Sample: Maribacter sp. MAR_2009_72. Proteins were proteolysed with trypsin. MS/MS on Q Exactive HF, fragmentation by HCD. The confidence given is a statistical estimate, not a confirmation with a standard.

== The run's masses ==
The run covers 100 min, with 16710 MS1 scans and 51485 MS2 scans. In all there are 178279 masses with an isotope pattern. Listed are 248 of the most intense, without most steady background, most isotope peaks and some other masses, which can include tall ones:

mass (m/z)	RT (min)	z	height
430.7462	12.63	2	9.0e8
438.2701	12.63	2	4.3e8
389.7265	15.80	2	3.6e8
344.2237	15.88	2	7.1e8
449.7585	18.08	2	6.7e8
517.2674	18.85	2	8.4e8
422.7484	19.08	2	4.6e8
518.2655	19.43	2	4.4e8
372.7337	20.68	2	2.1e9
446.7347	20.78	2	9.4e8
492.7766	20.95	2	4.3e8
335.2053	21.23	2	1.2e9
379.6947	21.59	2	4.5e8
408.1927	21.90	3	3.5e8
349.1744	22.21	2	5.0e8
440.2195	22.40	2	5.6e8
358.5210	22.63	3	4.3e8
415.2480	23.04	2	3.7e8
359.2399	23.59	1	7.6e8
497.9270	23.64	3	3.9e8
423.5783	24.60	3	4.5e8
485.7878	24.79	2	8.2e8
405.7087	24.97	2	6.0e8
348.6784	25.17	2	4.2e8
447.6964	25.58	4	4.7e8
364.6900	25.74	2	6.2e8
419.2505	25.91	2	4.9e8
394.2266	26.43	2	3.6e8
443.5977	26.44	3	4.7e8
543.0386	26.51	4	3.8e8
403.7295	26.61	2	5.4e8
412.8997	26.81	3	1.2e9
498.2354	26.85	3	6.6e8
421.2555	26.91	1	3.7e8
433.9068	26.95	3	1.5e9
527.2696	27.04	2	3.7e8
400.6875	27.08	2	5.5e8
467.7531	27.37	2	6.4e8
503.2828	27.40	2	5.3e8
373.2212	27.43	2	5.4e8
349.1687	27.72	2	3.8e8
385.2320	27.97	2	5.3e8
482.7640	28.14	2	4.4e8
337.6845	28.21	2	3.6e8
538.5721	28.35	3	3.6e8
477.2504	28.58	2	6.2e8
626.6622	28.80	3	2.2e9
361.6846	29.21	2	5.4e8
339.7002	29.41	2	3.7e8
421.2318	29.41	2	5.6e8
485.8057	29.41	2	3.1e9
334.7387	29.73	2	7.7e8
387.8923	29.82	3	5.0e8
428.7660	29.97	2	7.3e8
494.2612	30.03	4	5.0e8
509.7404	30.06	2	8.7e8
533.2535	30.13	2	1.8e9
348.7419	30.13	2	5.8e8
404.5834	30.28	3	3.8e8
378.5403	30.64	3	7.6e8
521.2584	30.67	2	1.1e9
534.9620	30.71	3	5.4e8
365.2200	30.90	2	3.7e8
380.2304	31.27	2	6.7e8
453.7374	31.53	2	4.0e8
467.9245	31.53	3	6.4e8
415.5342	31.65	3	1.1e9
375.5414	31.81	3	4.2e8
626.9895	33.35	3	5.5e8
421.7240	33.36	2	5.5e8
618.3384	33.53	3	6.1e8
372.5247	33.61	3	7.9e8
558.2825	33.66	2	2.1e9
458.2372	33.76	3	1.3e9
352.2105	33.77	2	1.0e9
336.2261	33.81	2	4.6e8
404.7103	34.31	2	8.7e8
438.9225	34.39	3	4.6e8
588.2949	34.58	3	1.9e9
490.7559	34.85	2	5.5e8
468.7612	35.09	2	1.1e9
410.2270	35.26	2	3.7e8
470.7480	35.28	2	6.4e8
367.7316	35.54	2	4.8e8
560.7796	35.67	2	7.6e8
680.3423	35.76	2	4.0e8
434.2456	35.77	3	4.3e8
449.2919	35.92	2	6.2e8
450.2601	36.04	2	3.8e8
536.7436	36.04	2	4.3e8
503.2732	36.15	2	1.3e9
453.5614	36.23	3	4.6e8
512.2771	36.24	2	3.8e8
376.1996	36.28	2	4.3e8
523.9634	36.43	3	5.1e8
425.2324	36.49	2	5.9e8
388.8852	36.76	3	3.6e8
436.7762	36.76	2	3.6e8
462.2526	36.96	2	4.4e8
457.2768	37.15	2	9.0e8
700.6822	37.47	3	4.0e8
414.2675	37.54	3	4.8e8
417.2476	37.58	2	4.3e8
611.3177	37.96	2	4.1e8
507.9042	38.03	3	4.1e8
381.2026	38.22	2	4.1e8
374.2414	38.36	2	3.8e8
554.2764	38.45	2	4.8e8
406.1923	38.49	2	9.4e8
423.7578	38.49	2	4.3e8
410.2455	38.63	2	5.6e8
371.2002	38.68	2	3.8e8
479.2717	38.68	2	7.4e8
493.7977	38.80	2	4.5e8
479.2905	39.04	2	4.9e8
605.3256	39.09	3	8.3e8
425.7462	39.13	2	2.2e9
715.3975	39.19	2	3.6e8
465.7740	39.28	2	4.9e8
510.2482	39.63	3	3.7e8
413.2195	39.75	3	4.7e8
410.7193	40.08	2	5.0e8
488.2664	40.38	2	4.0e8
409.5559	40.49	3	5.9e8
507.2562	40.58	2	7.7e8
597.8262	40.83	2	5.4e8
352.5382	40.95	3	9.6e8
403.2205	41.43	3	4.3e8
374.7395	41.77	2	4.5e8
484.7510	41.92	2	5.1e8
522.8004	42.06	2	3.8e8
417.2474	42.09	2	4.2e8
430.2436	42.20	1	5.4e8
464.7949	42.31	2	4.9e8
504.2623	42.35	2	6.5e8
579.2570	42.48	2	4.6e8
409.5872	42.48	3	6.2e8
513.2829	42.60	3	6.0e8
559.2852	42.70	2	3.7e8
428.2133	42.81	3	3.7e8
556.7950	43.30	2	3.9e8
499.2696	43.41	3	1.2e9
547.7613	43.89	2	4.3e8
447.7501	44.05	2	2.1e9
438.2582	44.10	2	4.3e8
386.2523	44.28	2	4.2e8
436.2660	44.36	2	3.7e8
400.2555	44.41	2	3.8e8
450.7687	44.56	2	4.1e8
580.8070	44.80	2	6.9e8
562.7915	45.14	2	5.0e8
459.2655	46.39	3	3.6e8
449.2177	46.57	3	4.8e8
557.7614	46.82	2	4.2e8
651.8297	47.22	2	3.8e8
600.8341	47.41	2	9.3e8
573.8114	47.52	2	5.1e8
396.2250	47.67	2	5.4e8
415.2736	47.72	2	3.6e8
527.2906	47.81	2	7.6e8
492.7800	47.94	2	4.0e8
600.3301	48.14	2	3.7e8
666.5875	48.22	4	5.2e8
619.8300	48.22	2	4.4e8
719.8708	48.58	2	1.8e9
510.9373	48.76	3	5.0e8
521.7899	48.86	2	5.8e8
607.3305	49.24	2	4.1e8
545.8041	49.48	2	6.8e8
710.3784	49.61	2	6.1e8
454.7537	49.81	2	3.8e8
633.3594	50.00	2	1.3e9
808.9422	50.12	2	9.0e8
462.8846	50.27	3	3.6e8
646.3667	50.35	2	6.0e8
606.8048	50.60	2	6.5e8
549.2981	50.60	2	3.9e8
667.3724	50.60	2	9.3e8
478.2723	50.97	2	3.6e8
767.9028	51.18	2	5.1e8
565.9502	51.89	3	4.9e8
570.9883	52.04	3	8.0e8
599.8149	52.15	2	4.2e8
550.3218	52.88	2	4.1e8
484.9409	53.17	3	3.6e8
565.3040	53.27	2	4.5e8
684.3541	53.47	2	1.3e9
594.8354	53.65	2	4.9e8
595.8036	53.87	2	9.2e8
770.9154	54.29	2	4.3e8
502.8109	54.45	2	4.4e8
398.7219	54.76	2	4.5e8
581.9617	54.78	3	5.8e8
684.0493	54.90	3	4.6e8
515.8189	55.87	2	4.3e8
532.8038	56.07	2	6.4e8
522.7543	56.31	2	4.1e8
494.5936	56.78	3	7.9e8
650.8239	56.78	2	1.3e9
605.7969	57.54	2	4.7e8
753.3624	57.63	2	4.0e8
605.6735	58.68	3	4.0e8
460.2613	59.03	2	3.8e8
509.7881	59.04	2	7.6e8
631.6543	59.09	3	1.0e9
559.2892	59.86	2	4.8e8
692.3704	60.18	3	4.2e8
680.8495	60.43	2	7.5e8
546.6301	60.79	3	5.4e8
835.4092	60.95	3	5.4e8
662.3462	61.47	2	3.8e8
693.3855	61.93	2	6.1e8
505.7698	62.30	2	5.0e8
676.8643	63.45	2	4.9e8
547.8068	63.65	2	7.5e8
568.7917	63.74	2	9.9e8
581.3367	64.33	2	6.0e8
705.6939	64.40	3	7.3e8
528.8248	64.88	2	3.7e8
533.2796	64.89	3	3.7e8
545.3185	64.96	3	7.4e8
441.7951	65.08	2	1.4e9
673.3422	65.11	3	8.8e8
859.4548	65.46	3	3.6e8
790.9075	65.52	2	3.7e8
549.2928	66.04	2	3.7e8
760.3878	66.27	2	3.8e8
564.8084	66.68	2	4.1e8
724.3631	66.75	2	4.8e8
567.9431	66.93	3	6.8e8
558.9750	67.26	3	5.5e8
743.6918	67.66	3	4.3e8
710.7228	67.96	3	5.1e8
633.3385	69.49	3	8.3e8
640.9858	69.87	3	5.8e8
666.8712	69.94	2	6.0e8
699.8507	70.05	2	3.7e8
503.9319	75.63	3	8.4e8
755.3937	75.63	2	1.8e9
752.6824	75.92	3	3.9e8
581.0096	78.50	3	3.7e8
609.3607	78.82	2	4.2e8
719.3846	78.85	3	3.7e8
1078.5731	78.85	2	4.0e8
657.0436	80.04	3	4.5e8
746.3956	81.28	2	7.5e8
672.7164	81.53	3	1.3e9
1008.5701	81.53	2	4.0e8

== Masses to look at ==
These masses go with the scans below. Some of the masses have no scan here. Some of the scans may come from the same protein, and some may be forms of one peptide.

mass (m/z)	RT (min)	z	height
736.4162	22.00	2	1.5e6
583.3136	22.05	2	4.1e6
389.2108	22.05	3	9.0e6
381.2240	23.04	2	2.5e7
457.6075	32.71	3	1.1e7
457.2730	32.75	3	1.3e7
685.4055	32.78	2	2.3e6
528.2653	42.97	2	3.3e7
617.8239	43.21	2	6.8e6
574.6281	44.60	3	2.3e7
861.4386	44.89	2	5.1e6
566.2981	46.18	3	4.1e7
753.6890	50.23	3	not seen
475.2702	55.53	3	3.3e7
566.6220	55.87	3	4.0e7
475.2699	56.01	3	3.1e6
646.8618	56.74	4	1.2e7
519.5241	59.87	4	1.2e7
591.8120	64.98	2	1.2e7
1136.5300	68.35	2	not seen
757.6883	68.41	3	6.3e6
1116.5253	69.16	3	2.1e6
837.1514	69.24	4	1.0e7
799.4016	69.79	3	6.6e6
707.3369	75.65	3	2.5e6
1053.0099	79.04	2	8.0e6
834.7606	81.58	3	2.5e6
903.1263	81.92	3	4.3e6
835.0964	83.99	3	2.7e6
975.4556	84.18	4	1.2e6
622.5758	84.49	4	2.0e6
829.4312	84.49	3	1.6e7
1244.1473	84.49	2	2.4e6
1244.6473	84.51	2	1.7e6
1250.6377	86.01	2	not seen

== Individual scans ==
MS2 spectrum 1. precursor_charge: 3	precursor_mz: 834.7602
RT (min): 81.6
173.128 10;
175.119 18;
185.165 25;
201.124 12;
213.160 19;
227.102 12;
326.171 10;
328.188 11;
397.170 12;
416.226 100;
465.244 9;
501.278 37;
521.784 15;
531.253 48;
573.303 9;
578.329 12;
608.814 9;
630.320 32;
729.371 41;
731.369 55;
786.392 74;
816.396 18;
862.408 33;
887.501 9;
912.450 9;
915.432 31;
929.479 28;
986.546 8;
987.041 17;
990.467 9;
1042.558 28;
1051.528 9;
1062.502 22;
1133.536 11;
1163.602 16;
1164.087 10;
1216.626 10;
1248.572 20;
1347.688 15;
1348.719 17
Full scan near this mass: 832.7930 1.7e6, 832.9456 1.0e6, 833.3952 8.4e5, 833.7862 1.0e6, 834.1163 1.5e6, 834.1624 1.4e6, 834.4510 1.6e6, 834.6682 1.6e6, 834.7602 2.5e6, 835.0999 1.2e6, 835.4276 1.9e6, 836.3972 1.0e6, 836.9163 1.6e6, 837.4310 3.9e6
Leading candidate: VLNM[+15.9949]ADGVLLLVDAFEGPMPQTR (0.99)
Source protein: Large ribosomal subunit assembly factor BipA (bipA, A0A1H4NT67, Maribacter dokdonensis)
Peak annotations:
786.392 → y7
729.371 → y6
501.278 → y4
915.432 → y8
929.479 → b9
1042.558 → b10
185.165 → a2
1062.502 → y9
1248.572 → y11
213.160 → b2
816.396 → b8
175.119 → y1
328.188 → internal LVD
1133.536 → y10
912.450 → b9-17

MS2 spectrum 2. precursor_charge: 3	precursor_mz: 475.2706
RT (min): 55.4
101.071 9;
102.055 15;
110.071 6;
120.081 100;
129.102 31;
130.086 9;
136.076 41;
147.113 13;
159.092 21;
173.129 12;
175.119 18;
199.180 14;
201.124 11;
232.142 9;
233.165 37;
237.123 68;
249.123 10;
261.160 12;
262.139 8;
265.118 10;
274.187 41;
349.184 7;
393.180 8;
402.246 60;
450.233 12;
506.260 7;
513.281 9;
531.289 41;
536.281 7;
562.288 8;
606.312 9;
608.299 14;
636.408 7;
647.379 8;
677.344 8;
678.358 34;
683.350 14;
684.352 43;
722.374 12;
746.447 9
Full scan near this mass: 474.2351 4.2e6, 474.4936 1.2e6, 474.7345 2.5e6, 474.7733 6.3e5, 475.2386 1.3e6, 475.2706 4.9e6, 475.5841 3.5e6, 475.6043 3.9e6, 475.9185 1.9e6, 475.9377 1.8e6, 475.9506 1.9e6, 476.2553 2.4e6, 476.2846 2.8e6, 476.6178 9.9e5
Leading candidate: IKELYVFEGLGR (0.99)
Source protein: Large ribosomal subunit assembly factor BipA (bipA, A0A1H4NT67, Maribacter dokdonensis)
Peak annotations:
120.081 → imm(F)
402.246 → y4
136.076 → imm(Y)
531.289 → y5
678.358 → y6
175.119 → y1
102.055 → imm(E)
513.281 → y5-18
746.447 → b6
232.142 → y2
647.379 → b5

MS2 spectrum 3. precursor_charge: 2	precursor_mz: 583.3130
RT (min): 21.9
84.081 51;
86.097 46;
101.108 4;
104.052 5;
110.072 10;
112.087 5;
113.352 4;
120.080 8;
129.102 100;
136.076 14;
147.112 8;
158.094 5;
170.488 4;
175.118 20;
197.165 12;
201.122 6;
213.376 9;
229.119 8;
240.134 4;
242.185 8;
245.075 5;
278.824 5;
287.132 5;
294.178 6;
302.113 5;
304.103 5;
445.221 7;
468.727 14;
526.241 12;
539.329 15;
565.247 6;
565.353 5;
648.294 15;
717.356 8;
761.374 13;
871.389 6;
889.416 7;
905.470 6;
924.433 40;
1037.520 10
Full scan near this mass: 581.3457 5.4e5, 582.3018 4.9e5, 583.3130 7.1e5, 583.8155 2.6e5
Leading candidate: KIYLTENER (0.99)
Source protein: Large ribosomal subunit assembly factor BipA (bipA, A0A1H4NT67, Maribacter dokdonensis)
Peak annotations:
84.081 → imm(K-17)
86.097 → imm(L/I)
924.433 → y7
175.118 → y1
648.294 → y5
136.076 → imm(Y)
761.374 → y6
1037.520 → y8
242.185 → b2
112.087 → imm(R-17)
287.132 → y2-17
158.094 → y1-17
101.108 → a1

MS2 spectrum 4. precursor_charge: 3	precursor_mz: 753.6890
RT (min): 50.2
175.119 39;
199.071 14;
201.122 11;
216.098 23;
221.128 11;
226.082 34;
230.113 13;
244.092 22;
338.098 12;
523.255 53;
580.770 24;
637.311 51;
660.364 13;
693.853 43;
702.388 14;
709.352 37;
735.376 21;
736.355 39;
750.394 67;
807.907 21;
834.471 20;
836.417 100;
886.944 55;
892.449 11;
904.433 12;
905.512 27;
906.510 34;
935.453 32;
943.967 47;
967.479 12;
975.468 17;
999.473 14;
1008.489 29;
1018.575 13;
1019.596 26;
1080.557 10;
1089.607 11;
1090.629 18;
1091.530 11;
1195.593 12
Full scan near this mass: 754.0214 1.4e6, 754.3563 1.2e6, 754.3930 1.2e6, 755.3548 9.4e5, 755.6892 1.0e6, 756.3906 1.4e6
Leading candidate: ENENTGDLILDNNDLERER (0.99)
Source protein: Large ribosomal subunit assembly factor BipA (bipA, A0A1H4NT67, Maribacter dokdonensis)
Peak annotations:
836.417 → y14^2+
750.394 → y12^2+
886.944 → y15^2+
523.255 → y8^2+
637.311 → y10^2+
943.967 → y16^2+
693.853 → y11^2+
175.119 → y1
226.082 → b2-18
935.453 → y16-17^2+
1008.489 → y17^2+
580.770 → y9^2+
216.098 → a2
244.092 → b2
807.907 → y13^2+
702.388 → y5
999.473 → y17-18^2+

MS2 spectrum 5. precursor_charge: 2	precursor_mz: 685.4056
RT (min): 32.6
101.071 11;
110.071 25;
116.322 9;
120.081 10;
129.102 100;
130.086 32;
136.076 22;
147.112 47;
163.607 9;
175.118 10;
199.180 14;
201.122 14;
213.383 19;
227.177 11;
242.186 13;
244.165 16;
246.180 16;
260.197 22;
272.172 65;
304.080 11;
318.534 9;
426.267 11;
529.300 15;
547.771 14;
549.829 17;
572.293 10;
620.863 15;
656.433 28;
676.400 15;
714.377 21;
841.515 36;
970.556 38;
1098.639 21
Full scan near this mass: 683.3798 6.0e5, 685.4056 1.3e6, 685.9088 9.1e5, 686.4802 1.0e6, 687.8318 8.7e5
Leading candidate: GTLKEGQPISLVK (0.98)
Source protein: a variant or close relative of Large ribosomal subunit assembly factor BipA (bipA, A0A1H4NT67, Maribacter dokdonensis)
Peak annotations:
129.102 → y1-18
147.112 → y1
970.556 → y9
841.515 → y8
130.086 → y1-17
656.433 → y6
714.377 → b7
1098.639 → y10
549.829 → y10^2+
246.180 → y2
244.165 → a3
529.300 → b5
676.400 → precursor-18^2+
201.122 → internal IS
242.186 → internal LK
101.071 → imm(Q)

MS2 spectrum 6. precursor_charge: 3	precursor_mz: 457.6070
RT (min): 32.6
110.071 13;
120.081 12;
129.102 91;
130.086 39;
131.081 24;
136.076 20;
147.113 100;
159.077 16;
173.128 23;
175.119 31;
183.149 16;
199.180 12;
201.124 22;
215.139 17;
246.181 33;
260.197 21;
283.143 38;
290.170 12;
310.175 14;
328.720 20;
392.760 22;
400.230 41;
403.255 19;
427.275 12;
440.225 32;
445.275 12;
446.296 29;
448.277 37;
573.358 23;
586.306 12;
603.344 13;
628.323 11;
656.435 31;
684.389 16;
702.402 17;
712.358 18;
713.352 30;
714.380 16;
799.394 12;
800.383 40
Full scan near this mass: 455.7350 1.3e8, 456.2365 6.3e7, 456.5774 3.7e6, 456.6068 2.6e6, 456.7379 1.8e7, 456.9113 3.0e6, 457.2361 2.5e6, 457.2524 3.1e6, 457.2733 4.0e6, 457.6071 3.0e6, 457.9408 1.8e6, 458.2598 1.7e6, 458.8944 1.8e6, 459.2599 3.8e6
Leading candidate: GTLKEGQPISLVK selected as M+1 (0.90)
Source protein: a variant or close relative of Large ribosomal subunit assembly factor BipA (bipA, A0A1H4NT67, Maribacter dokdonensis)
Peak annotations:
147.113 → y1
129.102 → y1-18
130.086 → y1-17
246.181 → y2
656.435 → y6
446.296 → y4
131.081 → a2
328.720 → y6^2+
215.139 → y4-17^2+
159.077 → b2
714.380 → b7
603.344 → b12-18^2+

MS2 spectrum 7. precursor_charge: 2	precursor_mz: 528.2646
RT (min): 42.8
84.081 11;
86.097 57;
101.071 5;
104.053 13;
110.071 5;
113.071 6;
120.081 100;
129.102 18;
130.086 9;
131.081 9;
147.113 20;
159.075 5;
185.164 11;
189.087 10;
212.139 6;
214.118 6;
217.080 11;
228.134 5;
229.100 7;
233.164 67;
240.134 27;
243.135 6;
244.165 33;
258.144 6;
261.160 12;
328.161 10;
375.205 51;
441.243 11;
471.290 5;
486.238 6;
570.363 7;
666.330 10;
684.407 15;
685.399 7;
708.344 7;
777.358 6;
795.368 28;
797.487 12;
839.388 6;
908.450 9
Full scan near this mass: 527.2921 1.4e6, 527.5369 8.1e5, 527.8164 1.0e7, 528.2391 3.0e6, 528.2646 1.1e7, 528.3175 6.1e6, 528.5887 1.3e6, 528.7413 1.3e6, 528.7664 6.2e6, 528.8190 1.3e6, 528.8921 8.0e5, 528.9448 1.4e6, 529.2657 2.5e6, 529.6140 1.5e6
Leading candidate: FLEYQPMK (0.99)
Source protein: Large ribosomal subunit assembly factor BipA (bipA, A0A1H4NT67, Maribacter dokdonensis)
Peak annotations:
120.081 → imm(F)
233.164 → a2
86.097 → imm(L/I)
375.205 → y3
795.368 → y6
147.113 → y1
129.102 → y1-18
104.053 → imm(M)
261.160 → b2
84.081 → imm(K-17)
666.330 → y5
908.450 → y7
130.086 → y1-17
229.100 → internal PM
486.238 → y4-17
777.358 → y6-18
243.135 → internal LE
101.071 → imm(Q)
Likely also present: GTVLNVNIPK/2 at m/z 527.82, with b2 159.075, y2 244.165, b3 258.144, y4 471.290, y5 570.363, y6 684.407, y7 797.487

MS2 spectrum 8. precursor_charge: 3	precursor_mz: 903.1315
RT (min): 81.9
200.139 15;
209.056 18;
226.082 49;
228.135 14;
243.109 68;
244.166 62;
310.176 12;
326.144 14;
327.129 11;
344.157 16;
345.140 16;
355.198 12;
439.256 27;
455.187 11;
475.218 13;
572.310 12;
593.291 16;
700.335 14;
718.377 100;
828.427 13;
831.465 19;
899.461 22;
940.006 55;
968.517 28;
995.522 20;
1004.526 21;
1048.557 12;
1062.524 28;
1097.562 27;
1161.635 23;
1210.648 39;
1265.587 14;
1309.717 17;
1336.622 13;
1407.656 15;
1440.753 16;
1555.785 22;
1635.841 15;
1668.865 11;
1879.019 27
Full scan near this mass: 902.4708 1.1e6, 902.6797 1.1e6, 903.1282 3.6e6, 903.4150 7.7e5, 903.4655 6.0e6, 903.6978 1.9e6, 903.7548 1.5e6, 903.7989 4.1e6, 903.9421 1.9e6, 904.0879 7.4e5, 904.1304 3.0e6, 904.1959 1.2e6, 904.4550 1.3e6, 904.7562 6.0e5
Leading candidate: NQTENIEPLLDMVIEHIPTFEPK (0.90)
Source protein: a variant or close relative of Large ribosomal subunit assembly factor BipA (bipA, A0A1H4NT67, Maribacter dokdonensis)
Peak annotations:
718.377 → y6
243.109 → b2
244.166 → y2
940.006 → y16^2+
226.082 → b2-17
1210.648 → y10
968.517 → y8
1879.019 → y16
439.256 → internal PLLD
1097.562 → y9
1555.785 → y13
1004.526 → y17^2+
995.522 → y17-18^2+
831.465 → y7
1309.717 → y11
344.157 → b3
345.140 → internal TEN
1440.753 → y12
200.139 → internal NI-28
326.144 → b3-18
228.135 → internal NI
475.218 → internal PTFE
355.198 → y3-18
455.187 → b4-18
327.129 → b3-17
1668.865 → y14
Likely also present: FSANFGYDLSENTSLYANAAYVYK/3 at m/z 903.42, with y2 310.176, y4 572.310, y7 828.427, y8 899.461, y9 1062.524

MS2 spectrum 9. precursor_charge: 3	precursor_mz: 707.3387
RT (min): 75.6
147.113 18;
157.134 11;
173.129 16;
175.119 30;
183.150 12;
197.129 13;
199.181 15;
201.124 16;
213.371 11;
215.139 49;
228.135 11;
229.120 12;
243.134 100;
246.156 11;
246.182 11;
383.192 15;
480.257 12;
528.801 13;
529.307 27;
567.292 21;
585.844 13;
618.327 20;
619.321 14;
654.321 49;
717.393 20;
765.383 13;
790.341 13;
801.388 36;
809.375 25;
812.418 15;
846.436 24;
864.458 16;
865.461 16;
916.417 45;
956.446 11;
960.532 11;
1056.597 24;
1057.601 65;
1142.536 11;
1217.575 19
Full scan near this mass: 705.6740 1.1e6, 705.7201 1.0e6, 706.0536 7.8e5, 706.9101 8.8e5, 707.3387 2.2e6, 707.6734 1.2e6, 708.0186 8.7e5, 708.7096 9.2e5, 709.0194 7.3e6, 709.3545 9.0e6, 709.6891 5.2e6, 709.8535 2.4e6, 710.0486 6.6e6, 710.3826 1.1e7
Leading candidate: EGNTQM[+15.9949]LITSLDFSSFTGR (0.90)
Source protein: Large ribosomal subunit assembly factor BipA (bipA, A0A1H4NT67, Maribacter dokdonensis)
Peak annotations:
654.321 → y6
916.417 → y8
801.388 → y7
175.119 → y1
567.292 → y5
1217.575 → y11
790.341 → b7
480.257 → y4

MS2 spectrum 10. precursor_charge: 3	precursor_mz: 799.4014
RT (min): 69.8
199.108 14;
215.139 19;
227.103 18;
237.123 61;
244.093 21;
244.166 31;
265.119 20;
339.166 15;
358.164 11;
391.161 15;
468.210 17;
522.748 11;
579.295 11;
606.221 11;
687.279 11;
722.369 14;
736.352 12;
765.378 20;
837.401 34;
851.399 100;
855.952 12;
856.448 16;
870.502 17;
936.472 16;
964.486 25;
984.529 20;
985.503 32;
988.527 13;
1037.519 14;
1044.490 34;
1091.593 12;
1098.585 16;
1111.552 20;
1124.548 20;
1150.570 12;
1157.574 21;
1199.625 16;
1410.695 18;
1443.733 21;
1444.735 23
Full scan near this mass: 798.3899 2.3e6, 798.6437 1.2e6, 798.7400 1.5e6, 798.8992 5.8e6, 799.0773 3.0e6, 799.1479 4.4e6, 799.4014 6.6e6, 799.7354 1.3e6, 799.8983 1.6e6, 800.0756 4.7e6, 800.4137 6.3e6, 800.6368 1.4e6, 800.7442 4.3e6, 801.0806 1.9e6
Leading candidate: SAYNHNIPFILSTVTTMDIEK selected as M+2 (0.90)
Peak annotations:
837.401 → y7
1044.490 → b9
1157.574 → b10
1124.548 → y10
936.472 → y8
1037.519 → y9
736.352 → y6
687.279 → b6
522.748 → b9^2+
579.295 → b10^2+

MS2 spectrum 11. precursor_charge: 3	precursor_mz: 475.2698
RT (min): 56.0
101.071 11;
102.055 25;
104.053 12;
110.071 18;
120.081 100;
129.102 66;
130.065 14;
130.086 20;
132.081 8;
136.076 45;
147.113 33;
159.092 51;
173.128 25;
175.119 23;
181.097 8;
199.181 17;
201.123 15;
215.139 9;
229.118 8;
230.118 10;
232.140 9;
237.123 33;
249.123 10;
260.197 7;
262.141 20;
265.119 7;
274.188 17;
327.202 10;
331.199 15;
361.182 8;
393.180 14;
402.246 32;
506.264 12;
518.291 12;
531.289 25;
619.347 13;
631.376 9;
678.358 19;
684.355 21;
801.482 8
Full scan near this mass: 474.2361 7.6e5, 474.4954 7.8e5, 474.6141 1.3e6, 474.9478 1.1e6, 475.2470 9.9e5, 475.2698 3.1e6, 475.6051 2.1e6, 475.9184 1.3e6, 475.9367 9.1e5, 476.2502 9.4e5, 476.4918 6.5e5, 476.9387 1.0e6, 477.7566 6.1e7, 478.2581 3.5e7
Same precursor as scan 2. Recurring here: scan 2's y1, y2, y4, y5 and y6.
Leading candidate: IKELYVFEGLGR (0.90)
Source protein: Large ribosomal subunit assembly factor BipA (bipA, A0A1H4NT67, Maribacter dokdonensis)
Peak annotations:
120.081 → imm(F)
136.076 → imm(Y)
402.246 → y4
102.055 → imm(E)
531.289 → y5
175.119 → y1
678.358 → y6
518.291 → y9-18^2+
232.140 → y2

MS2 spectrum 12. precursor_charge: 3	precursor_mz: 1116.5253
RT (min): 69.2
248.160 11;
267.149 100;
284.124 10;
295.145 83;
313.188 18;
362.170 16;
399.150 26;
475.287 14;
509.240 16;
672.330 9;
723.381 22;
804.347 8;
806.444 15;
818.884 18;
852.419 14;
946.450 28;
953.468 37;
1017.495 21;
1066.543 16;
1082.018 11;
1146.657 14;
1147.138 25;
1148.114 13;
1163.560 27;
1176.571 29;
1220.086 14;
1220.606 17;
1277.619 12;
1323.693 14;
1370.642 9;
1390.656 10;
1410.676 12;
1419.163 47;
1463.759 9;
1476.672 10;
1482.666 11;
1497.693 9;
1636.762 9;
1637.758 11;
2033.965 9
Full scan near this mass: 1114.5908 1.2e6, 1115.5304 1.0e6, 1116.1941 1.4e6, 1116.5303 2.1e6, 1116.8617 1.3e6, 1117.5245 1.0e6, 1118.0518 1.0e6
Leading candidate: FFVDPGEDIYEGQVIGENSRGDDMTVNITK selected as M+2 (0.90)
Source protein: Large ribosomal subunit assembly factor BipA (bipA, A0A1H4NT67, Maribacter dokdonensis)
Peak annotations:
267.149 → a2
295.145 → b2
1419.163 → y26^2+
1163.560 → y21^2+
399.150 → internal DPGE
1017.495 → y19^2+
818.884 → y15^2+
509.240 → b4
362.170 → internal FVD
806.444 → y7
475.287 → y4
1220.086 → y22^2+
1277.619 → y23^2+
248.160 → y2
1637.758 → y15 isotope
1082.018 → y20^2+
1476.672 → y27^2+
284.124 → internal PGE
1370.642 → y25^2+
1636.762 → y15

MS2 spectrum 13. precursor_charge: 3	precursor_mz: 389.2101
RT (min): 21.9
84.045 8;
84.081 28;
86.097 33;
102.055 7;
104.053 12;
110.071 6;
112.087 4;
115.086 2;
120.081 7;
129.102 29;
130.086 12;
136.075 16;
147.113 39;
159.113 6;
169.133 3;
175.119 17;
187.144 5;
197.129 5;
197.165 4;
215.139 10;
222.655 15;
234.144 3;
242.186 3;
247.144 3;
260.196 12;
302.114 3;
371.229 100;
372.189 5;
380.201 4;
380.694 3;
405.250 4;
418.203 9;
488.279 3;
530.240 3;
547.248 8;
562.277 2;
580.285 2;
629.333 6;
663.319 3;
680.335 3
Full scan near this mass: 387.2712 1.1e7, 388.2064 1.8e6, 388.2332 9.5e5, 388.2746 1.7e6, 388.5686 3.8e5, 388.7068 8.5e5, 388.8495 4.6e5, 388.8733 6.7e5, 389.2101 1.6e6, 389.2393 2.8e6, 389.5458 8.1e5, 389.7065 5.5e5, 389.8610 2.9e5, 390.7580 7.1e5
Leading candidate: KIYLTENER (0.90)
Source protein: Large ribosomal subunit assembly factor BipA (bipA, A0A1H4NT67, Maribacter dokdonensis)
Peak annotations:
86.097 → imm(L/I)
84.081 → imm(K-17)
175.119 → y1
136.075 → imm(Y)
418.203 → y3
547.248 → y4
84.045 → imm(E-18)
102.055 → imm(E)
372.189 → y6-18^2+
112.087 → imm(R-17)
405.250 → b3
242.186 → b2

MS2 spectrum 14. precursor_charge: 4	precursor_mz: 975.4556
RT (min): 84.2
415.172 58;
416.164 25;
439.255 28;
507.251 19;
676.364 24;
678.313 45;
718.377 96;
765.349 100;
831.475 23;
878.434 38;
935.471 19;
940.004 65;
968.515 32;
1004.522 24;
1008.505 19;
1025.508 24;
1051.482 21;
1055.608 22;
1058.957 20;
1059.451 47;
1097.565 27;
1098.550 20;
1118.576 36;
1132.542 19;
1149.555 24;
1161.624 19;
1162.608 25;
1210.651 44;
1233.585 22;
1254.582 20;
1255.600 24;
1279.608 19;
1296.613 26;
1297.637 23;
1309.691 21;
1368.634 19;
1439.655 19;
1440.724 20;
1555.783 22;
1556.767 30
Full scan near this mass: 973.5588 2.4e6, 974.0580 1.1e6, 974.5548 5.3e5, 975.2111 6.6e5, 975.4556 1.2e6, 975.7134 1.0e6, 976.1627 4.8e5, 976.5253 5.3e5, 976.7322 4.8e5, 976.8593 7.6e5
Against scan 8, this peptide measures about 1191.42 Da heavier. Shared peaks include scan 8's y7, y8, y9, y10, y11, y13, y16^2+ and y17^2+.
Leading candidate: NNWMSEDWQNQTEN[+0.9840]IEPLLDMVIEHIPTFEPK (0.65); or NNWMSEDWQNQTENIEPLLDMVIEHIPTFEPK selected as M+1 (0.10); or NNWMSEDWQN[+0.9840]QTENIEPLLDMVIEHIPTFEPK (0.10)
Deamidation and a 13C precursor both add about 1 Da.
Source protein: a variant or close relative of Large ribosomal subunit assembly factor BipA (bipA, A0A1H4NT67, Maribacter dokdonensis)
Peak annotations, assuming the first:
718.377 → y6
940.004 → y16^2+
415.172 → b3
1210.651 → y10
1118.576 → y19^2+
968.515 → y8
439.255 → internal PLLD
1097.565 → y9
1004.522 → y17^2+
1297.637 → y22^2+
831.475 → y7
1555.783 → y13
1309.691 → y11

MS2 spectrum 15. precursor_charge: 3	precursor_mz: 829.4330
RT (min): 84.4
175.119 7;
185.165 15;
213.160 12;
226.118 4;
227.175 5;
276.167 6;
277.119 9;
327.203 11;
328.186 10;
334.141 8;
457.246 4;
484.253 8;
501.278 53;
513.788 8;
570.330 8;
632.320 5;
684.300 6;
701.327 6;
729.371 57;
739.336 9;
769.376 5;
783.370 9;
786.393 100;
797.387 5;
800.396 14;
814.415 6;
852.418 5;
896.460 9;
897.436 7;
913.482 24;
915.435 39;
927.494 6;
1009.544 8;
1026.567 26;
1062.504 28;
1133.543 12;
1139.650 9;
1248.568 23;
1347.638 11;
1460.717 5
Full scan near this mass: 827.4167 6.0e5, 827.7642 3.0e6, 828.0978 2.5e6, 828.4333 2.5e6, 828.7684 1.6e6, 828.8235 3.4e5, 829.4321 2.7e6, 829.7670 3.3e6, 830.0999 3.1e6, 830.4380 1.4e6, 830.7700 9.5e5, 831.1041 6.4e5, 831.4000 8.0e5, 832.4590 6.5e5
Compared with scan 1, the neutral mass is about 15.98 Da lighter. The peaks in common include that scan's y1, y4, y6, y7, y8, y9, y10 and y11. Moved by the same mass: that scan's b8 to 800.396, b9 to 913.482, b10 to 1026.567.
Leading candidate: VLNMADGVLLLVDAFEGPMPQTR (0.99)
Source protein: Large ribosomal subunit assembly factor BipA (bipA, A0A1H4NT67, Maribacter dokdonensis)
Peak annotations:
786.393 → y7
729.371 → y6
501.278 → y4
915.435 → y8
1062.504 → y9
1026.567 → b10
913.482 → b9
1248.568 → y11
185.165 → a2
800.396 → b8
213.160 → b2
1133.543 → y10
1347.638 → y12
327.203 → b3
328.186 → internal LVD
277.119 → internal FE
896.460 → b9-17
783.370 → b8-17
1139.650 → b11
1009.544 → b10-17
484.253 → y4-17
334.141 → internal DAF
175.119 → y1
276.167 → y2
684.300 → b7-17
701.327 → b7
227.175 → internal LL
1460.717 → y13
632.320 → y5
226.118 → internal PQ

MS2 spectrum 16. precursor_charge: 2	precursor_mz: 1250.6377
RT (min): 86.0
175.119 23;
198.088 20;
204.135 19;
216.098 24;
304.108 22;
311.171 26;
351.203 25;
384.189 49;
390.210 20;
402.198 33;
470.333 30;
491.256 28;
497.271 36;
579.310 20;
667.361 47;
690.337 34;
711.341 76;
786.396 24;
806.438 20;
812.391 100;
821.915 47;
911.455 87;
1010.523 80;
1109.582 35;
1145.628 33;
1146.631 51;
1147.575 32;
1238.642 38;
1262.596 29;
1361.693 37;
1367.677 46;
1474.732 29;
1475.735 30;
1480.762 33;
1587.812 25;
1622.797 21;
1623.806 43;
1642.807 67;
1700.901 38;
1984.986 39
Leading candidate: VLNMADGVLLLVDAFE[+14.0157]GPMPQTR (0.40)
Source protein: Large ribosomal subunit assembly factor BipA (bipA, A0A1H4NT67, Maribacter dokdonensis), if the peptide is right
Peak annotations:
911.455 → y8-18
1700.901 → y15
1147.575 → y10
1475.735 → y13 isotope
1262.596 → y11
1474.732 → y13
1587.812 → y14
786.396 → y7
175.119 → y1

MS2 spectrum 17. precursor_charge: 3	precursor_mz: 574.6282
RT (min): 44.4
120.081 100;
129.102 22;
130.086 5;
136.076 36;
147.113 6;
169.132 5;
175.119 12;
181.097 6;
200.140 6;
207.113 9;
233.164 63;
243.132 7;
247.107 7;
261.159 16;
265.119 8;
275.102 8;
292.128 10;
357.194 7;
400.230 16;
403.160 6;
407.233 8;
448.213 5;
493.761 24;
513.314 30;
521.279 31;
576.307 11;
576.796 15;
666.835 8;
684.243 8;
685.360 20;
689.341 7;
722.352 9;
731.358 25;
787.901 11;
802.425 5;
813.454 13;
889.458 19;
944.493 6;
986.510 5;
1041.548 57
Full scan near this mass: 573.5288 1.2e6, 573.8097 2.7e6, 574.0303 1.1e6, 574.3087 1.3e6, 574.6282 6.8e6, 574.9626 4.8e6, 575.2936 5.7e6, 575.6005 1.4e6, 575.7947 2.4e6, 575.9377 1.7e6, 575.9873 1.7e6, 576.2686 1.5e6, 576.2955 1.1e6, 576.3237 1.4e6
Against scan 7, this peptide measures about 666.35 Da heavier. Shared peaks include scan 7's b2. Shifted by that mass: that scan's y1 to 813.454 (y7 here), y3 to 1041.548 (y9 here).
Leading candidate: FLEYQPMKGDIPQR (0.99)
Source protein: a variant or close relative of Large ribosomal subunit assembly factor BipA (bipA, A0A1H4NT67, Maribacter dokdonensis)
Peak annotations:
120.081 → imm(F)
233.164 → a2
1041.548 → y9
136.076 → imm(Y)
521.279 → y9^2+
513.314 → y4
731.358 → y12^2+
685.360 → y6
400.230 → y3
261.159 → b2
576.796 → y10-17^2+
813.454 → y7
175.119 → y1
787.901 → y13^2+
576.307 → y10-18^2+
292.128 → internal YQ
722.352 → y12-18^2+
666.835 → y11^2+
407.233 → y7^2+
357.194 → internal PMK
243.132 → internal LE
944.493 → y8
Likely also present: YPSIEDQLGK/2 at m/z 575.29, with y1 147.113, y6 689.341, y7 802.425, y8 889.458, y9 986.510

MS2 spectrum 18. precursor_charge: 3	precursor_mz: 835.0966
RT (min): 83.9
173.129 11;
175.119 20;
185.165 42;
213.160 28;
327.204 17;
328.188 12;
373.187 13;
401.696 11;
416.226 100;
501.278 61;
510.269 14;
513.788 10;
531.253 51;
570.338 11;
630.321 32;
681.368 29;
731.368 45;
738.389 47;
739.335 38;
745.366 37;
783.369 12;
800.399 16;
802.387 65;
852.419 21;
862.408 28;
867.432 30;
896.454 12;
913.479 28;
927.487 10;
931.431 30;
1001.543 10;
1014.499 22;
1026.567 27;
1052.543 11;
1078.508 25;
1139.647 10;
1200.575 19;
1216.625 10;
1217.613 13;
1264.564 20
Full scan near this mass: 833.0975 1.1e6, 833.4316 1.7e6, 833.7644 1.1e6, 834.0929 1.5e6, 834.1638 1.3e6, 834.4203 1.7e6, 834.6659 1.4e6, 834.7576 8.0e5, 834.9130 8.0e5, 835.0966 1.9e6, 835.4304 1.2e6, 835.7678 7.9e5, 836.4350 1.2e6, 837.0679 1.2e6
Leading candidate: VLNMADGVLLLVDAFEGPM[+15.9949]PQTR selected as M+1 (0.99)
Source protein: Large ribosomal subunit assembly factor BipA (bipA, A0A1H4NT67, Maribacter dokdonensis)
Peak annotations:
802.387 → y7
501.278 → y4
738.389 → y7-64
185.165 → a2
745.366 → y6
867.432 → y8-64
931.431 → y8
681.368 → y6-64
913.479 → b9
213.160 → b2
1026.567 → b10
1078.508 → y9
1014.499 → y9-64
175.119 → y1
1264.564 → y11
327.204 → b3
800.399 → b8
373.187 → y6^2+
328.188 → internal LVD
896.454 → b9-17
783.369 → b8-17
401.696 → y7^2+
1139.647 → b11

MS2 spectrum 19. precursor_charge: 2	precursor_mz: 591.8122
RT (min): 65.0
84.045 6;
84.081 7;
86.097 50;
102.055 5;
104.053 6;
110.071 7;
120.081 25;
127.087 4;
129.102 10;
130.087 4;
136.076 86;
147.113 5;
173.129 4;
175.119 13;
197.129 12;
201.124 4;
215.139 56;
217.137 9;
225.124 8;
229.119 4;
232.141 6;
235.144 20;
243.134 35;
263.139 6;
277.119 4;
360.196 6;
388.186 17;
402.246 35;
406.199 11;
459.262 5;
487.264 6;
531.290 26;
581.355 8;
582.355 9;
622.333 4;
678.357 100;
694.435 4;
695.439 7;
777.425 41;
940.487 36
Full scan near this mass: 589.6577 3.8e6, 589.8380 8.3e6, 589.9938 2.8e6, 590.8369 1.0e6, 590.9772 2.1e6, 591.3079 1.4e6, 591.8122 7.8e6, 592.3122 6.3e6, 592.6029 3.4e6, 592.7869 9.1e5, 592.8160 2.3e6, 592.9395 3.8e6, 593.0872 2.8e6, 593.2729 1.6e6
Relative to scan 11, the neutral mass is about 241.18 Da lighter. Shared peaks include that scan's y1, y2, y4, y5 and y6.
Leading candidate: ELYVFEGLGR (0.99)
Source protein: Large ribosomal subunit assembly factor BipA (bipA, A0A1H4NT67, Maribacter dokdonensis)
Peak annotations:
678.357 → y6
136.076 → imm(Y)
215.139 → a2
86.097 → imm(L/I)
777.425 → y7
940.487 → y8
402.246 → y4
243.134 → b2
531.290 → y5
120.081 → imm(F)
235.144 → internal YV-28
388.186 → b3-18
175.119 → y1
406.199 → b3
225.124 → b2-18
232.141 → y2
84.045 → imm(E-18)
263.139 → internal YV
102.055 → a1
277.119 → internal FE

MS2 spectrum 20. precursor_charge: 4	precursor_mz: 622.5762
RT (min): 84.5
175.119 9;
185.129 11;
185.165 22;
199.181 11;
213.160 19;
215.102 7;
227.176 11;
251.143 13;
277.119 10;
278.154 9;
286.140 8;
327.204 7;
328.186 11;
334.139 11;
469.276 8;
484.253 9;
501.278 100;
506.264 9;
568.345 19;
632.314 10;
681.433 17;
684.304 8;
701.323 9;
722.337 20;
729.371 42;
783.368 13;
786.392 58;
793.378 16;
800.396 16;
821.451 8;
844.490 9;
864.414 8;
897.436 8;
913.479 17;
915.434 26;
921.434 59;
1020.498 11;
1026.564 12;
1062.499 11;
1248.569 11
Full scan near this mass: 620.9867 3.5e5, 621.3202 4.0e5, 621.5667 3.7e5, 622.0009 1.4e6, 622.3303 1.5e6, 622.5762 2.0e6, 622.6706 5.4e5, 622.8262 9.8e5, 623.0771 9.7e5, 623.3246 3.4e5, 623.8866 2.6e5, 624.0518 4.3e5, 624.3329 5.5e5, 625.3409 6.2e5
Leading candidate: VLNMADGVLLLVDAFEGPMPQTR selected as M+1 (0.99)
Source protein: Large ribosomal subunit assembly factor BipA (bipA, A0A1H4NT67, Maribacter dokdonensis)
Peak annotations:
501.278 → y4
786.392 → y7
729.371 → y6
915.434 → y8
185.165 → a2
213.160 → b2
913.479 → b9
800.396 → b8
783.368 → b8-17
251.143 → y4^2+
1026.564 → b10
199.181 → internal LL-28
1248.569 → y11
1062.499 → y9
227.176 → internal LL
334.139 → internal DAF
328.186 → internal LVD
632.314 → y5
277.119 → internal FE
701.323 → b7
175.119 → y1
484.253 → y4-17
286.140 → internal VDA
684.304 → b7-17
327.204 → b3
215.102 → internal VD

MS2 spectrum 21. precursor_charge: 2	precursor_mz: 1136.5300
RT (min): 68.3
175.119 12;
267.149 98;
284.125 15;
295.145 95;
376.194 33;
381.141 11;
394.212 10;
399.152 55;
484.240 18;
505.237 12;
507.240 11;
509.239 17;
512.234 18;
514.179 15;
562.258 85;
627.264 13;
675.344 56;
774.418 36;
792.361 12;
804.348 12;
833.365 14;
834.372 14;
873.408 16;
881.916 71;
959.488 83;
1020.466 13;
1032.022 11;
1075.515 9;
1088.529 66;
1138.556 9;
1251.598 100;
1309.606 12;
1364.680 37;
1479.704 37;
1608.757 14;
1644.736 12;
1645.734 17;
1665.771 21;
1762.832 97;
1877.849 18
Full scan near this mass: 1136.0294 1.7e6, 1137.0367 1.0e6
Leading candidate: FFVDPGEDIYEGQVIGENSR selected as M+1 (0.99)
Source protein: Large ribosomal subunit assembly factor BipA (bipA, A0A1H4NT67, Maribacter dokdonensis)
Peak annotations:
1251.598 → y11
267.149 → a2
1762.832 → y16
295.145 → b2
562.258 → y5
959.488 → y9
881.916 → y16^2+
1088.529 → y10
675.344 → y6
399.152 → internal DPGE
1479.704 → y13
1364.680 → y12
774.418 → y7
376.194 → y3
1665.771 → y15
512.234 → internal PGEDI
1877.849 → y17
509.239 → b4
873.408 → y16-17^2+
284.125 → internal PGE
1608.757 → y14
1020.466 → b9
792.361 → b7
175.119 → y1
505.237 → y4
394.212 → b3

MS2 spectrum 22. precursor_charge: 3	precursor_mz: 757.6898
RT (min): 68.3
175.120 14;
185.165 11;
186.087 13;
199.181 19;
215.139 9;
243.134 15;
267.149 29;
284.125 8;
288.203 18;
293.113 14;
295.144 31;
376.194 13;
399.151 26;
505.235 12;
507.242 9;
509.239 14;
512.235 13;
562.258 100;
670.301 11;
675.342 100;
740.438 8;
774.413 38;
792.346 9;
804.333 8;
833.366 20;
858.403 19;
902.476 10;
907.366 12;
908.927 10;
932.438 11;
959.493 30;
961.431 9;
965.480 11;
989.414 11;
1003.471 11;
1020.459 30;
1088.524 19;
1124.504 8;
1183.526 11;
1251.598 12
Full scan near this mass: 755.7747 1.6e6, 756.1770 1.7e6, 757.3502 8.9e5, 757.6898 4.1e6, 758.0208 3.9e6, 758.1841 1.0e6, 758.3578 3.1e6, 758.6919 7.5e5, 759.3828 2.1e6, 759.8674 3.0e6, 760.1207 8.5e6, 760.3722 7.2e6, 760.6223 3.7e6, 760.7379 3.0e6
Leading candidate: FFVDPGEDIYEGQVIGENSR (0.99)
Source protein: Large ribosomal subunit assembly factor BipA (bipA, A0A1H4NT67, Maribacter dokdonensis)
Peak annotations:
675.342 → y6
562.258 → y5
774.413 → y7
295.144 → b2
1020.459 → b9
959.493 → y9
267.149 → a2
399.151 → internal DPGE
1088.524 → y10
175.120 → y1
293.113 → internal YE
509.239 → b4
376.194 → y3
512.235 → internal PGEDI
186.087 → internal GQ
907.366 → b8
1251.598 → y11
505.235 → y4
1183.526 → b10
902.476 → y8
792.346 → b7
284.125 → internal PGE

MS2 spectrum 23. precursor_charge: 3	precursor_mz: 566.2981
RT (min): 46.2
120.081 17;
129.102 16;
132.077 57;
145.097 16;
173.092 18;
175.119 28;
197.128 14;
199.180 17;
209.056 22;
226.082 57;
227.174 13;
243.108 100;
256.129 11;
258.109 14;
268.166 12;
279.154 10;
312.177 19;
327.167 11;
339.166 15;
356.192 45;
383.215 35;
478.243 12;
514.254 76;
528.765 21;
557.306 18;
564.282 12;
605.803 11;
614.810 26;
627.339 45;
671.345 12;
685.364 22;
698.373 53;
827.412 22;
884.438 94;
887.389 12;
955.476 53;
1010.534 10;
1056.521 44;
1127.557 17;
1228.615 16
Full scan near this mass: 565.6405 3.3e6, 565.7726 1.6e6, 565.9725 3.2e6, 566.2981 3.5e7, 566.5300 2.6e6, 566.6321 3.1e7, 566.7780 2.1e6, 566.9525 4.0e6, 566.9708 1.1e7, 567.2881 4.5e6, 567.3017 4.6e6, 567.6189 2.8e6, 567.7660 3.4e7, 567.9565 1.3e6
Leading candidate: NQLLTATAGEAIMAHR (0.99)
Source protein: Large ribosomal subunit assembly factor BipA (bipA, A0A1H4NT67, Maribacter dokdonensis)
Peak annotations:
243.108 → b2
884.438 → y8
514.254 → y4
226.082 → b2-17
698.373 → y6
955.476 → y9
627.339 → y5
356.192 → b3
1056.521 → y10
383.215 → y3
175.119 → y1
614.810 → y12^2+
827.412 → y7
528.765 → y10^2+
312.177 → y2
173.092 → internal TA
199.180 → internal LL-28
1127.557 → y11
145.097 → internal TA-28
1228.615 → y12
339.166 → b3-17
258.109 → internal AGE
227.174 → internal LL
564.282 → y11^2+
671.345 → y13^2+
478.243 → y9^2+
605.803 → y12-18^2+

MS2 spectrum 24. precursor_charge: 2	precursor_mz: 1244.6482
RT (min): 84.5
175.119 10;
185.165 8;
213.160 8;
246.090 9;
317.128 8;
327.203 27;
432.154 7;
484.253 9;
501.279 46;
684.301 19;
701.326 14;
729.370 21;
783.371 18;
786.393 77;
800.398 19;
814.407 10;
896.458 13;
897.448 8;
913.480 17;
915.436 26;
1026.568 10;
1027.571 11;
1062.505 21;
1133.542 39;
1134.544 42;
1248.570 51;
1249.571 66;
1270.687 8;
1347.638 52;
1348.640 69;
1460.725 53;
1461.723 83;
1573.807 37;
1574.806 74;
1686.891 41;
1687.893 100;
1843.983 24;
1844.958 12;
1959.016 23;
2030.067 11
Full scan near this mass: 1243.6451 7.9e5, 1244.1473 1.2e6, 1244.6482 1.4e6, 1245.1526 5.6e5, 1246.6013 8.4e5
Leading candidate: VLNMADGVLLLVDAFEGPMPQTR selected as M+2 (0.99)
Source protein: Large ribosomal subunit assembly factor BipA (bipA, A0A1H4NT67, Maribacter dokdonensis)
Peak annotations:
1687.893 → y15 isotope
1461.723 → y13 isotope
786.393 → y7
1574.806 → y14 isotope
1348.640 → y12 isotope
1249.571 → y11 isotope
1460.725 → y13
1347.638 → y12
1248.570 → y11
501.279 → y4
1134.544 → y10 isotope
1686.891 → y15
1133.542 → y10
1573.807 → y14
327.203 → b3
915.436 → y8
1062.505 → y9
729.370 → y6
800.398 → b8
684.301 → b7-17
783.371 → b8-17
913.480 → b9
701.326 → b7
896.458 → b9-17
1027.571 → b10 isotope
1026.568 → b10
175.119 → y1
484.253 → y4-17
246.090 → internal NM
185.165 → a2
317.128 → internal NMA
213.160 → b2
432.154 → internal NMAD

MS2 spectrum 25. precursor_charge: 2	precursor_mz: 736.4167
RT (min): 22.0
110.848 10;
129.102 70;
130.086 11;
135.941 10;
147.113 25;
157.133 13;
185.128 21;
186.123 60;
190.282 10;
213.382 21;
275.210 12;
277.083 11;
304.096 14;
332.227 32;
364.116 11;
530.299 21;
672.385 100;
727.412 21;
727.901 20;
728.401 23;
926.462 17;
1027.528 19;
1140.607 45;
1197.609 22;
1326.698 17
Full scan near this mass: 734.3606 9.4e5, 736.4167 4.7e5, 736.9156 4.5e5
Leading candidate: ALIDNRNETIGKK (0.99)
Peak annotations:
129.102 → y1-18
186.123 → internal GK
1140.607 → b10
332.227 → y3
147.113 → y1
728.401 → precursor-17^2+ isotope
1197.609 → b11
185.128 → b2
727.412 → precursor-18^2+
530.299 → y9^2+
727.901 → precursor-17^2+
1027.528 → b9
926.462 → b8
157.133 → a2
275.210 → y2
130.086 → y1-17

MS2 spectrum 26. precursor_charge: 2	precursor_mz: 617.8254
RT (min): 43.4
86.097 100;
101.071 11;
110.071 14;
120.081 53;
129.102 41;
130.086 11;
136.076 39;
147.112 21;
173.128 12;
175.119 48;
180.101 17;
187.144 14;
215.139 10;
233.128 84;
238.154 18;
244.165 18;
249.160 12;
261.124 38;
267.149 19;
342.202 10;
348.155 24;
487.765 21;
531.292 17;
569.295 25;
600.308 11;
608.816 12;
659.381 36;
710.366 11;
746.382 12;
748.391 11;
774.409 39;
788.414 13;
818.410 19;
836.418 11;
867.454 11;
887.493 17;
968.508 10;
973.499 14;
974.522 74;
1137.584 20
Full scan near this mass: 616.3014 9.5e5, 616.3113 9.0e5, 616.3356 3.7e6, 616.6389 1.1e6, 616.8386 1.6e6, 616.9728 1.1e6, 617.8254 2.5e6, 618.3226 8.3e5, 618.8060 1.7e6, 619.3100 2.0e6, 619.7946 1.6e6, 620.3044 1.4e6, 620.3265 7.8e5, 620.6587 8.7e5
Leading candidate: PYSIDKLQDR (0.99)
Source protein: Large ribosomal subunit assembly factor BipA (bipA, A0A1H4NT67, Maribacter dokdonensis)
Peak annotations:
86.097 → imm(L/I)
233.128 → a2
974.522 → y8
175.119 → y1
774.409 → y6
136.076 → imm(Y)
261.124 → b2
659.381 → y5
569.295 → y9^2+
348.155 → b3
487.765 → y8^2+
1137.584 → y9
531.292 → y4
887.493 → y7
608.816 → precursor-18^2+
101.071 → imm(Q)

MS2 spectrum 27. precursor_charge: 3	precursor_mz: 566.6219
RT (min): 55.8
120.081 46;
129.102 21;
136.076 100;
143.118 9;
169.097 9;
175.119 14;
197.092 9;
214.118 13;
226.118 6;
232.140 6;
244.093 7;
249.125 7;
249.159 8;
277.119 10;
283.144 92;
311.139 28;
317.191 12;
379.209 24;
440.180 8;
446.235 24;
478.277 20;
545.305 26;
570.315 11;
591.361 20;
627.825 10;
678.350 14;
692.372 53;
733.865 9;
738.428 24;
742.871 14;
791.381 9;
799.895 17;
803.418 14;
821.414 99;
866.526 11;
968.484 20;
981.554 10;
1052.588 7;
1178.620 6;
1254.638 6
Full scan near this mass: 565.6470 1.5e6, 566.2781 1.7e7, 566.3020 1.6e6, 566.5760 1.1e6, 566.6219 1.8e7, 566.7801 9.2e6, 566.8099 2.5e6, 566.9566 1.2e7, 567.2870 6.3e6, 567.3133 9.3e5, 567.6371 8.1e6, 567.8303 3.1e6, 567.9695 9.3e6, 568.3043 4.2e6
Leading candidate: VNETDSADKFLVFGR (0.99)
Source protein: Large ribosomal subunit assembly factor BipA (bipA, A0A1H4NT67, Maribacter dokdonensis)
Peak annotations:
120.081 → imm(F)
379.209 → y3
738.428 → y6
478.277 → y4
591.361 → y5
799.895 → y14^2+
678.350 → y12^2+
742.871 → y13^2+
175.119 → y1
214.118 → b2
570.315 → y10^2+
866.526 → y7
627.825 → y11^2+
981.554 → y8
791.381 → y14-17^2+
197.092 → b2-17
733.865 → b13^2+
1052.588 → y9
232.140 → y2
1254.638 → y11

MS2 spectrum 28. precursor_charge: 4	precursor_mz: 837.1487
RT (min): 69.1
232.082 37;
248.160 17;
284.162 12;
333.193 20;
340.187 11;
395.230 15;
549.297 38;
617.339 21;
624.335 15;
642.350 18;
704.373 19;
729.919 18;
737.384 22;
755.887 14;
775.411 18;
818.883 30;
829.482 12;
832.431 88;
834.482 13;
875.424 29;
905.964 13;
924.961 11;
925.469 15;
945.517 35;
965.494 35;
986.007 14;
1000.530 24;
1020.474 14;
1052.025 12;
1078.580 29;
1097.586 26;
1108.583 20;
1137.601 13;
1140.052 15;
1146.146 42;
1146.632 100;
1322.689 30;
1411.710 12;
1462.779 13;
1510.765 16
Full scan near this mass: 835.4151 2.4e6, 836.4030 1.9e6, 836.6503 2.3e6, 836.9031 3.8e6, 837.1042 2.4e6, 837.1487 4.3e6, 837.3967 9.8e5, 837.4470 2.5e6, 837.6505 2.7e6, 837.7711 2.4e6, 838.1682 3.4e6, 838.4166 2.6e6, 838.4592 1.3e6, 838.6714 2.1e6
Leading candidate: FFVDPGEDIYEGQVIGENSRGDDMTVNITK (0.60)
Source protein: Large ribosomal subunit assembly factor BipA (bipA, A0A1H4NT67, Maribacter dokdonensis), if the peptide is right
Peak annotations:
818.883 → y15^2+
875.424 → y16^2+
248.160 → y2
925.469 → y17^2+ isotope
1020.474 → b9
924.961 → y17^2+

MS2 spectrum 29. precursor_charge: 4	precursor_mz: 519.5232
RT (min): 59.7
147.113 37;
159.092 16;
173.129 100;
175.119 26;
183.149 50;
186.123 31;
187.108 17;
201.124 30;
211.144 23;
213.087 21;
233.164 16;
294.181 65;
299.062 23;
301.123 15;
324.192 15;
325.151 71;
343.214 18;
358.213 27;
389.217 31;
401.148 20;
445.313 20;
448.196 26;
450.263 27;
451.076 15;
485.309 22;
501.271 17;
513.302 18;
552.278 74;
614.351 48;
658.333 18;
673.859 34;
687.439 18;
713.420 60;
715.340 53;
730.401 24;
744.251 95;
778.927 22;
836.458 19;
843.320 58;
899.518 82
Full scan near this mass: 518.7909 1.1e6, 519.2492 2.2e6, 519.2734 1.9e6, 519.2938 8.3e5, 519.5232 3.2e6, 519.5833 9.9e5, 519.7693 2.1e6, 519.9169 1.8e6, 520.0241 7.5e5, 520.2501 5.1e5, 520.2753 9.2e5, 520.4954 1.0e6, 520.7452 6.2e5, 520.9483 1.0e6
Leading candidate: ETGMVPLFYHPDIELGKK selected as M+1 (0.90)
Peak annotations:
899.518 → y8
147.113 → y1
673.859 → y11^2+
450.263 → y8^2+
358.213 → internal PLF
448.196 → internal FYH
730.401 → y12^2+
778.927 → y13^2+
213.087 → b2-18
445.313 → y4
401.148 → b4-18
687.439 → y6
658.333 → internal PLFYH

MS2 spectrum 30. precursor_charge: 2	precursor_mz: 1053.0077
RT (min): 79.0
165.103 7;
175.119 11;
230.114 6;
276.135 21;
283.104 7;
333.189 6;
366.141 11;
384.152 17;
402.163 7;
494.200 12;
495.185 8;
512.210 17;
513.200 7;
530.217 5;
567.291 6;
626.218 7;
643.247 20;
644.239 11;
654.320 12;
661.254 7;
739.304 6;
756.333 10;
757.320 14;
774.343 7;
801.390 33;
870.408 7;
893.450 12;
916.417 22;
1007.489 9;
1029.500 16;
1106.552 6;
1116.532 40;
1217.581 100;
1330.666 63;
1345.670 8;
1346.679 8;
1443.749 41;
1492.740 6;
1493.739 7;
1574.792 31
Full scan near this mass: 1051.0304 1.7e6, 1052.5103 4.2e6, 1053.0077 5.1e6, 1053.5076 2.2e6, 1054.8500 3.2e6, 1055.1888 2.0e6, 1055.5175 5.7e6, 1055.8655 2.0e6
Leading candidate: EGNTQMLITSLDFSSFTGR selected as M+1 (0.99)
Source protein: Large ribosomal subunit assembly factor BipA (bipA, A0A1H4NT67, Maribacter dokdonensis)
Peak annotations:
1217.581 → y11
1330.666 → y12
1443.749 → y13
1116.532 → y10
801.390 → y7
1574.792 → y14
916.417 → y8
643.247 → b6-18
512.210 → b5-18
384.152 → b4-18
1029.500 → y9
757.320 → b7-17
654.320 → y6
893.450 → y16-18^2+
644.239 → b6-17
175.119 → y1
756.333 → b7-18
513.200 → b5-17
402.163 → b4
774.343 → b7
283.104 → b3-18
870.408 → b8-17
333.189 → y3
567.291 → y5
230.114 → internal TQ
530.217 → b5

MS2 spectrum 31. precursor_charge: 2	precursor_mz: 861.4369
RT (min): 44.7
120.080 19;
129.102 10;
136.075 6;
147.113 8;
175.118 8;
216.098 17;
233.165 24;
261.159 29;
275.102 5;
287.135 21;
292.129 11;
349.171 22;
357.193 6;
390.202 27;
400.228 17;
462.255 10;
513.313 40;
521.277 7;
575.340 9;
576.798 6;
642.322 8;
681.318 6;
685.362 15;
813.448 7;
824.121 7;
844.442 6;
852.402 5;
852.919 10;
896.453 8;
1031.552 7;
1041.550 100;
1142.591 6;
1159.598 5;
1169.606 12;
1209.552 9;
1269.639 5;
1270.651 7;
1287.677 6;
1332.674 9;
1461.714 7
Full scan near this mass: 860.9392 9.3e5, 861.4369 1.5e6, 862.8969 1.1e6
Same neutral mass as scan 17, in a different charge state and at about the same time. Shared peaks include scan 17's b2, y1, y3, y4, y6, y7, y9 and y9^2+.
Leading candidate: FLEYQPMKGDIPQR (0.99)
Source protein: a variant or close relative of Large ribosomal subunit assembly factor BipA (bipA, A0A1H4NT67, Maribacter dokdonensis)
Peak annotations:
1041.550 → y9
513.313 → y4
261.159 → b2
390.202 → b3
233.165 → a2
120.080 → imm(F)
400.228 → y3
685.362 → y6
1169.606 → y10
292.129 → internal YQ
852.919 → precursor-17^2+
1209.552 → b10
1332.674 → y11
642.322 → internal PMKGDI
175.118 → y1
813.448 → y7
521.277 → y9^2+
1461.714 → y12
576.798 → y10-17^2+
136.075 → imm(Y)
357.193 → internal PMK
681.318 → b5
Likely also present: TNAFQQNNNILISDK/2 at m/z 860.44, with y1 147.113, b2 216.098, b3 287.135, y3 349.171, y4 462.255, y5 575.340

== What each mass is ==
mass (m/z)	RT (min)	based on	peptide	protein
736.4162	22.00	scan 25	ALIDNRNETIGKK	-
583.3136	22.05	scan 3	KIYLTENER	bipA
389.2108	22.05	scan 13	KIYLTENER	bipA
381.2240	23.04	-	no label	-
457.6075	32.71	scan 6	GTLKEGQPISLVK selected as M+1	a variant or close relative of bipA
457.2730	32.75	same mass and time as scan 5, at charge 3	GTLKEGQPISLVK	a variant or close relative of bipA
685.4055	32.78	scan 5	GTLKEGQPISLVK	a variant or close relative of bipA
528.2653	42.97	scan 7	FLEYQPMK	bipA
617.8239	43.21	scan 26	PYSIDKLQDR	bipA
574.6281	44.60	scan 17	FLEYQPMKGDIPQR	a variant or close relative of bipA
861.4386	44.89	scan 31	FLEYQPMKGDIPQR	a variant or close relative of bipA
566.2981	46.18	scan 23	NQLLTATAGEAIMAHR	bipA
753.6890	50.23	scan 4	ENENTGDLILDNNDLERER	bipA
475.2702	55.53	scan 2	IKELYVFEGLGR	bipA
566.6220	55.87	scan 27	VNETDSADKFLVFGR	bipA
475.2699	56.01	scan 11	IKELYVFEGLGR	bipA
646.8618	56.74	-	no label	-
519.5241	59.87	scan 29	ETGMVPLFYHPDIELGKK selected as M+1	-
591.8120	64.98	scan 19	ELYVFEGLGR	bipA
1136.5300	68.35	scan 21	FFVDPGEDIYEGQVIGENSR selected as M+1	bipA
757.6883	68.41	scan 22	FFVDPGEDIYEGQVIGENSR	bipA
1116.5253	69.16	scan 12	FFVDPGEDIYEGQVIGENSRGDDMTVNITK selected as M+2	bipA
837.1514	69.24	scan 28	FFVDPGEDIYEGQVIGENSRGDDMTVNITK (uncertain)	bipA, if the peptide is right
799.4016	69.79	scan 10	SAYNHNIPFILSTVTTMDIEK selected as M+2	-
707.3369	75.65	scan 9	EGNTQM[+15.9949]LITSLDFSSFTGR	bipA
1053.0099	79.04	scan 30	EGNTQMLITSLDFSSFTGR selected as M+1	bipA
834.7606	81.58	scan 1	VLNM[+15.9949]ADGVLLLVDAFEGPMPQTR	bipA
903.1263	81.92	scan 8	NQTENIEPLLDMVIEHIPTFEPK	a variant or close relative of bipA
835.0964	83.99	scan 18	VLNMADGVLLLVDAFEGPM[+15.9949]PQTR selected as M+1	bipA
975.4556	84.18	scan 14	NNWMSEDWQNQTEN[+0.9840]IEPLLDMVIEHIPTFEPK (uncertain)	a variant or close relative of bipA
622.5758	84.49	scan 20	VLNMADGVLLLVDAFEGPMPQTR selected as M+1	bipA
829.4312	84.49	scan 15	VLNMADGVLLLVDAFEGPMPQTR	bipA
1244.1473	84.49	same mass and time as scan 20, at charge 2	VLNMADGVLLLVDAFEGPMPQTR selected as M+1	bipA
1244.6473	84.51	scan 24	VLNMADGVLLLVDAFEGPMPQTR selected as M+2	bipA
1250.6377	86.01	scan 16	VLNMADGVLLLVDAFE[+14.0157]GPMPQTR (only a guess)	bipA, if the peptide is right

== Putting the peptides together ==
- Scans 1, 2, 3, 4, 5, 6, 7, 8, 9, 11, 12, 13, 14, 15, 17, 18, 19, 20, 21, 22, 23, 24, 26, 27, 30 and 31: 16 peptides of Large ribosomal subunit assembly factor BipA (bipA, A0A1H4NT67, Maribacter dokdonensis) or of its close relatives. Scans 16 and 28 may belong here too.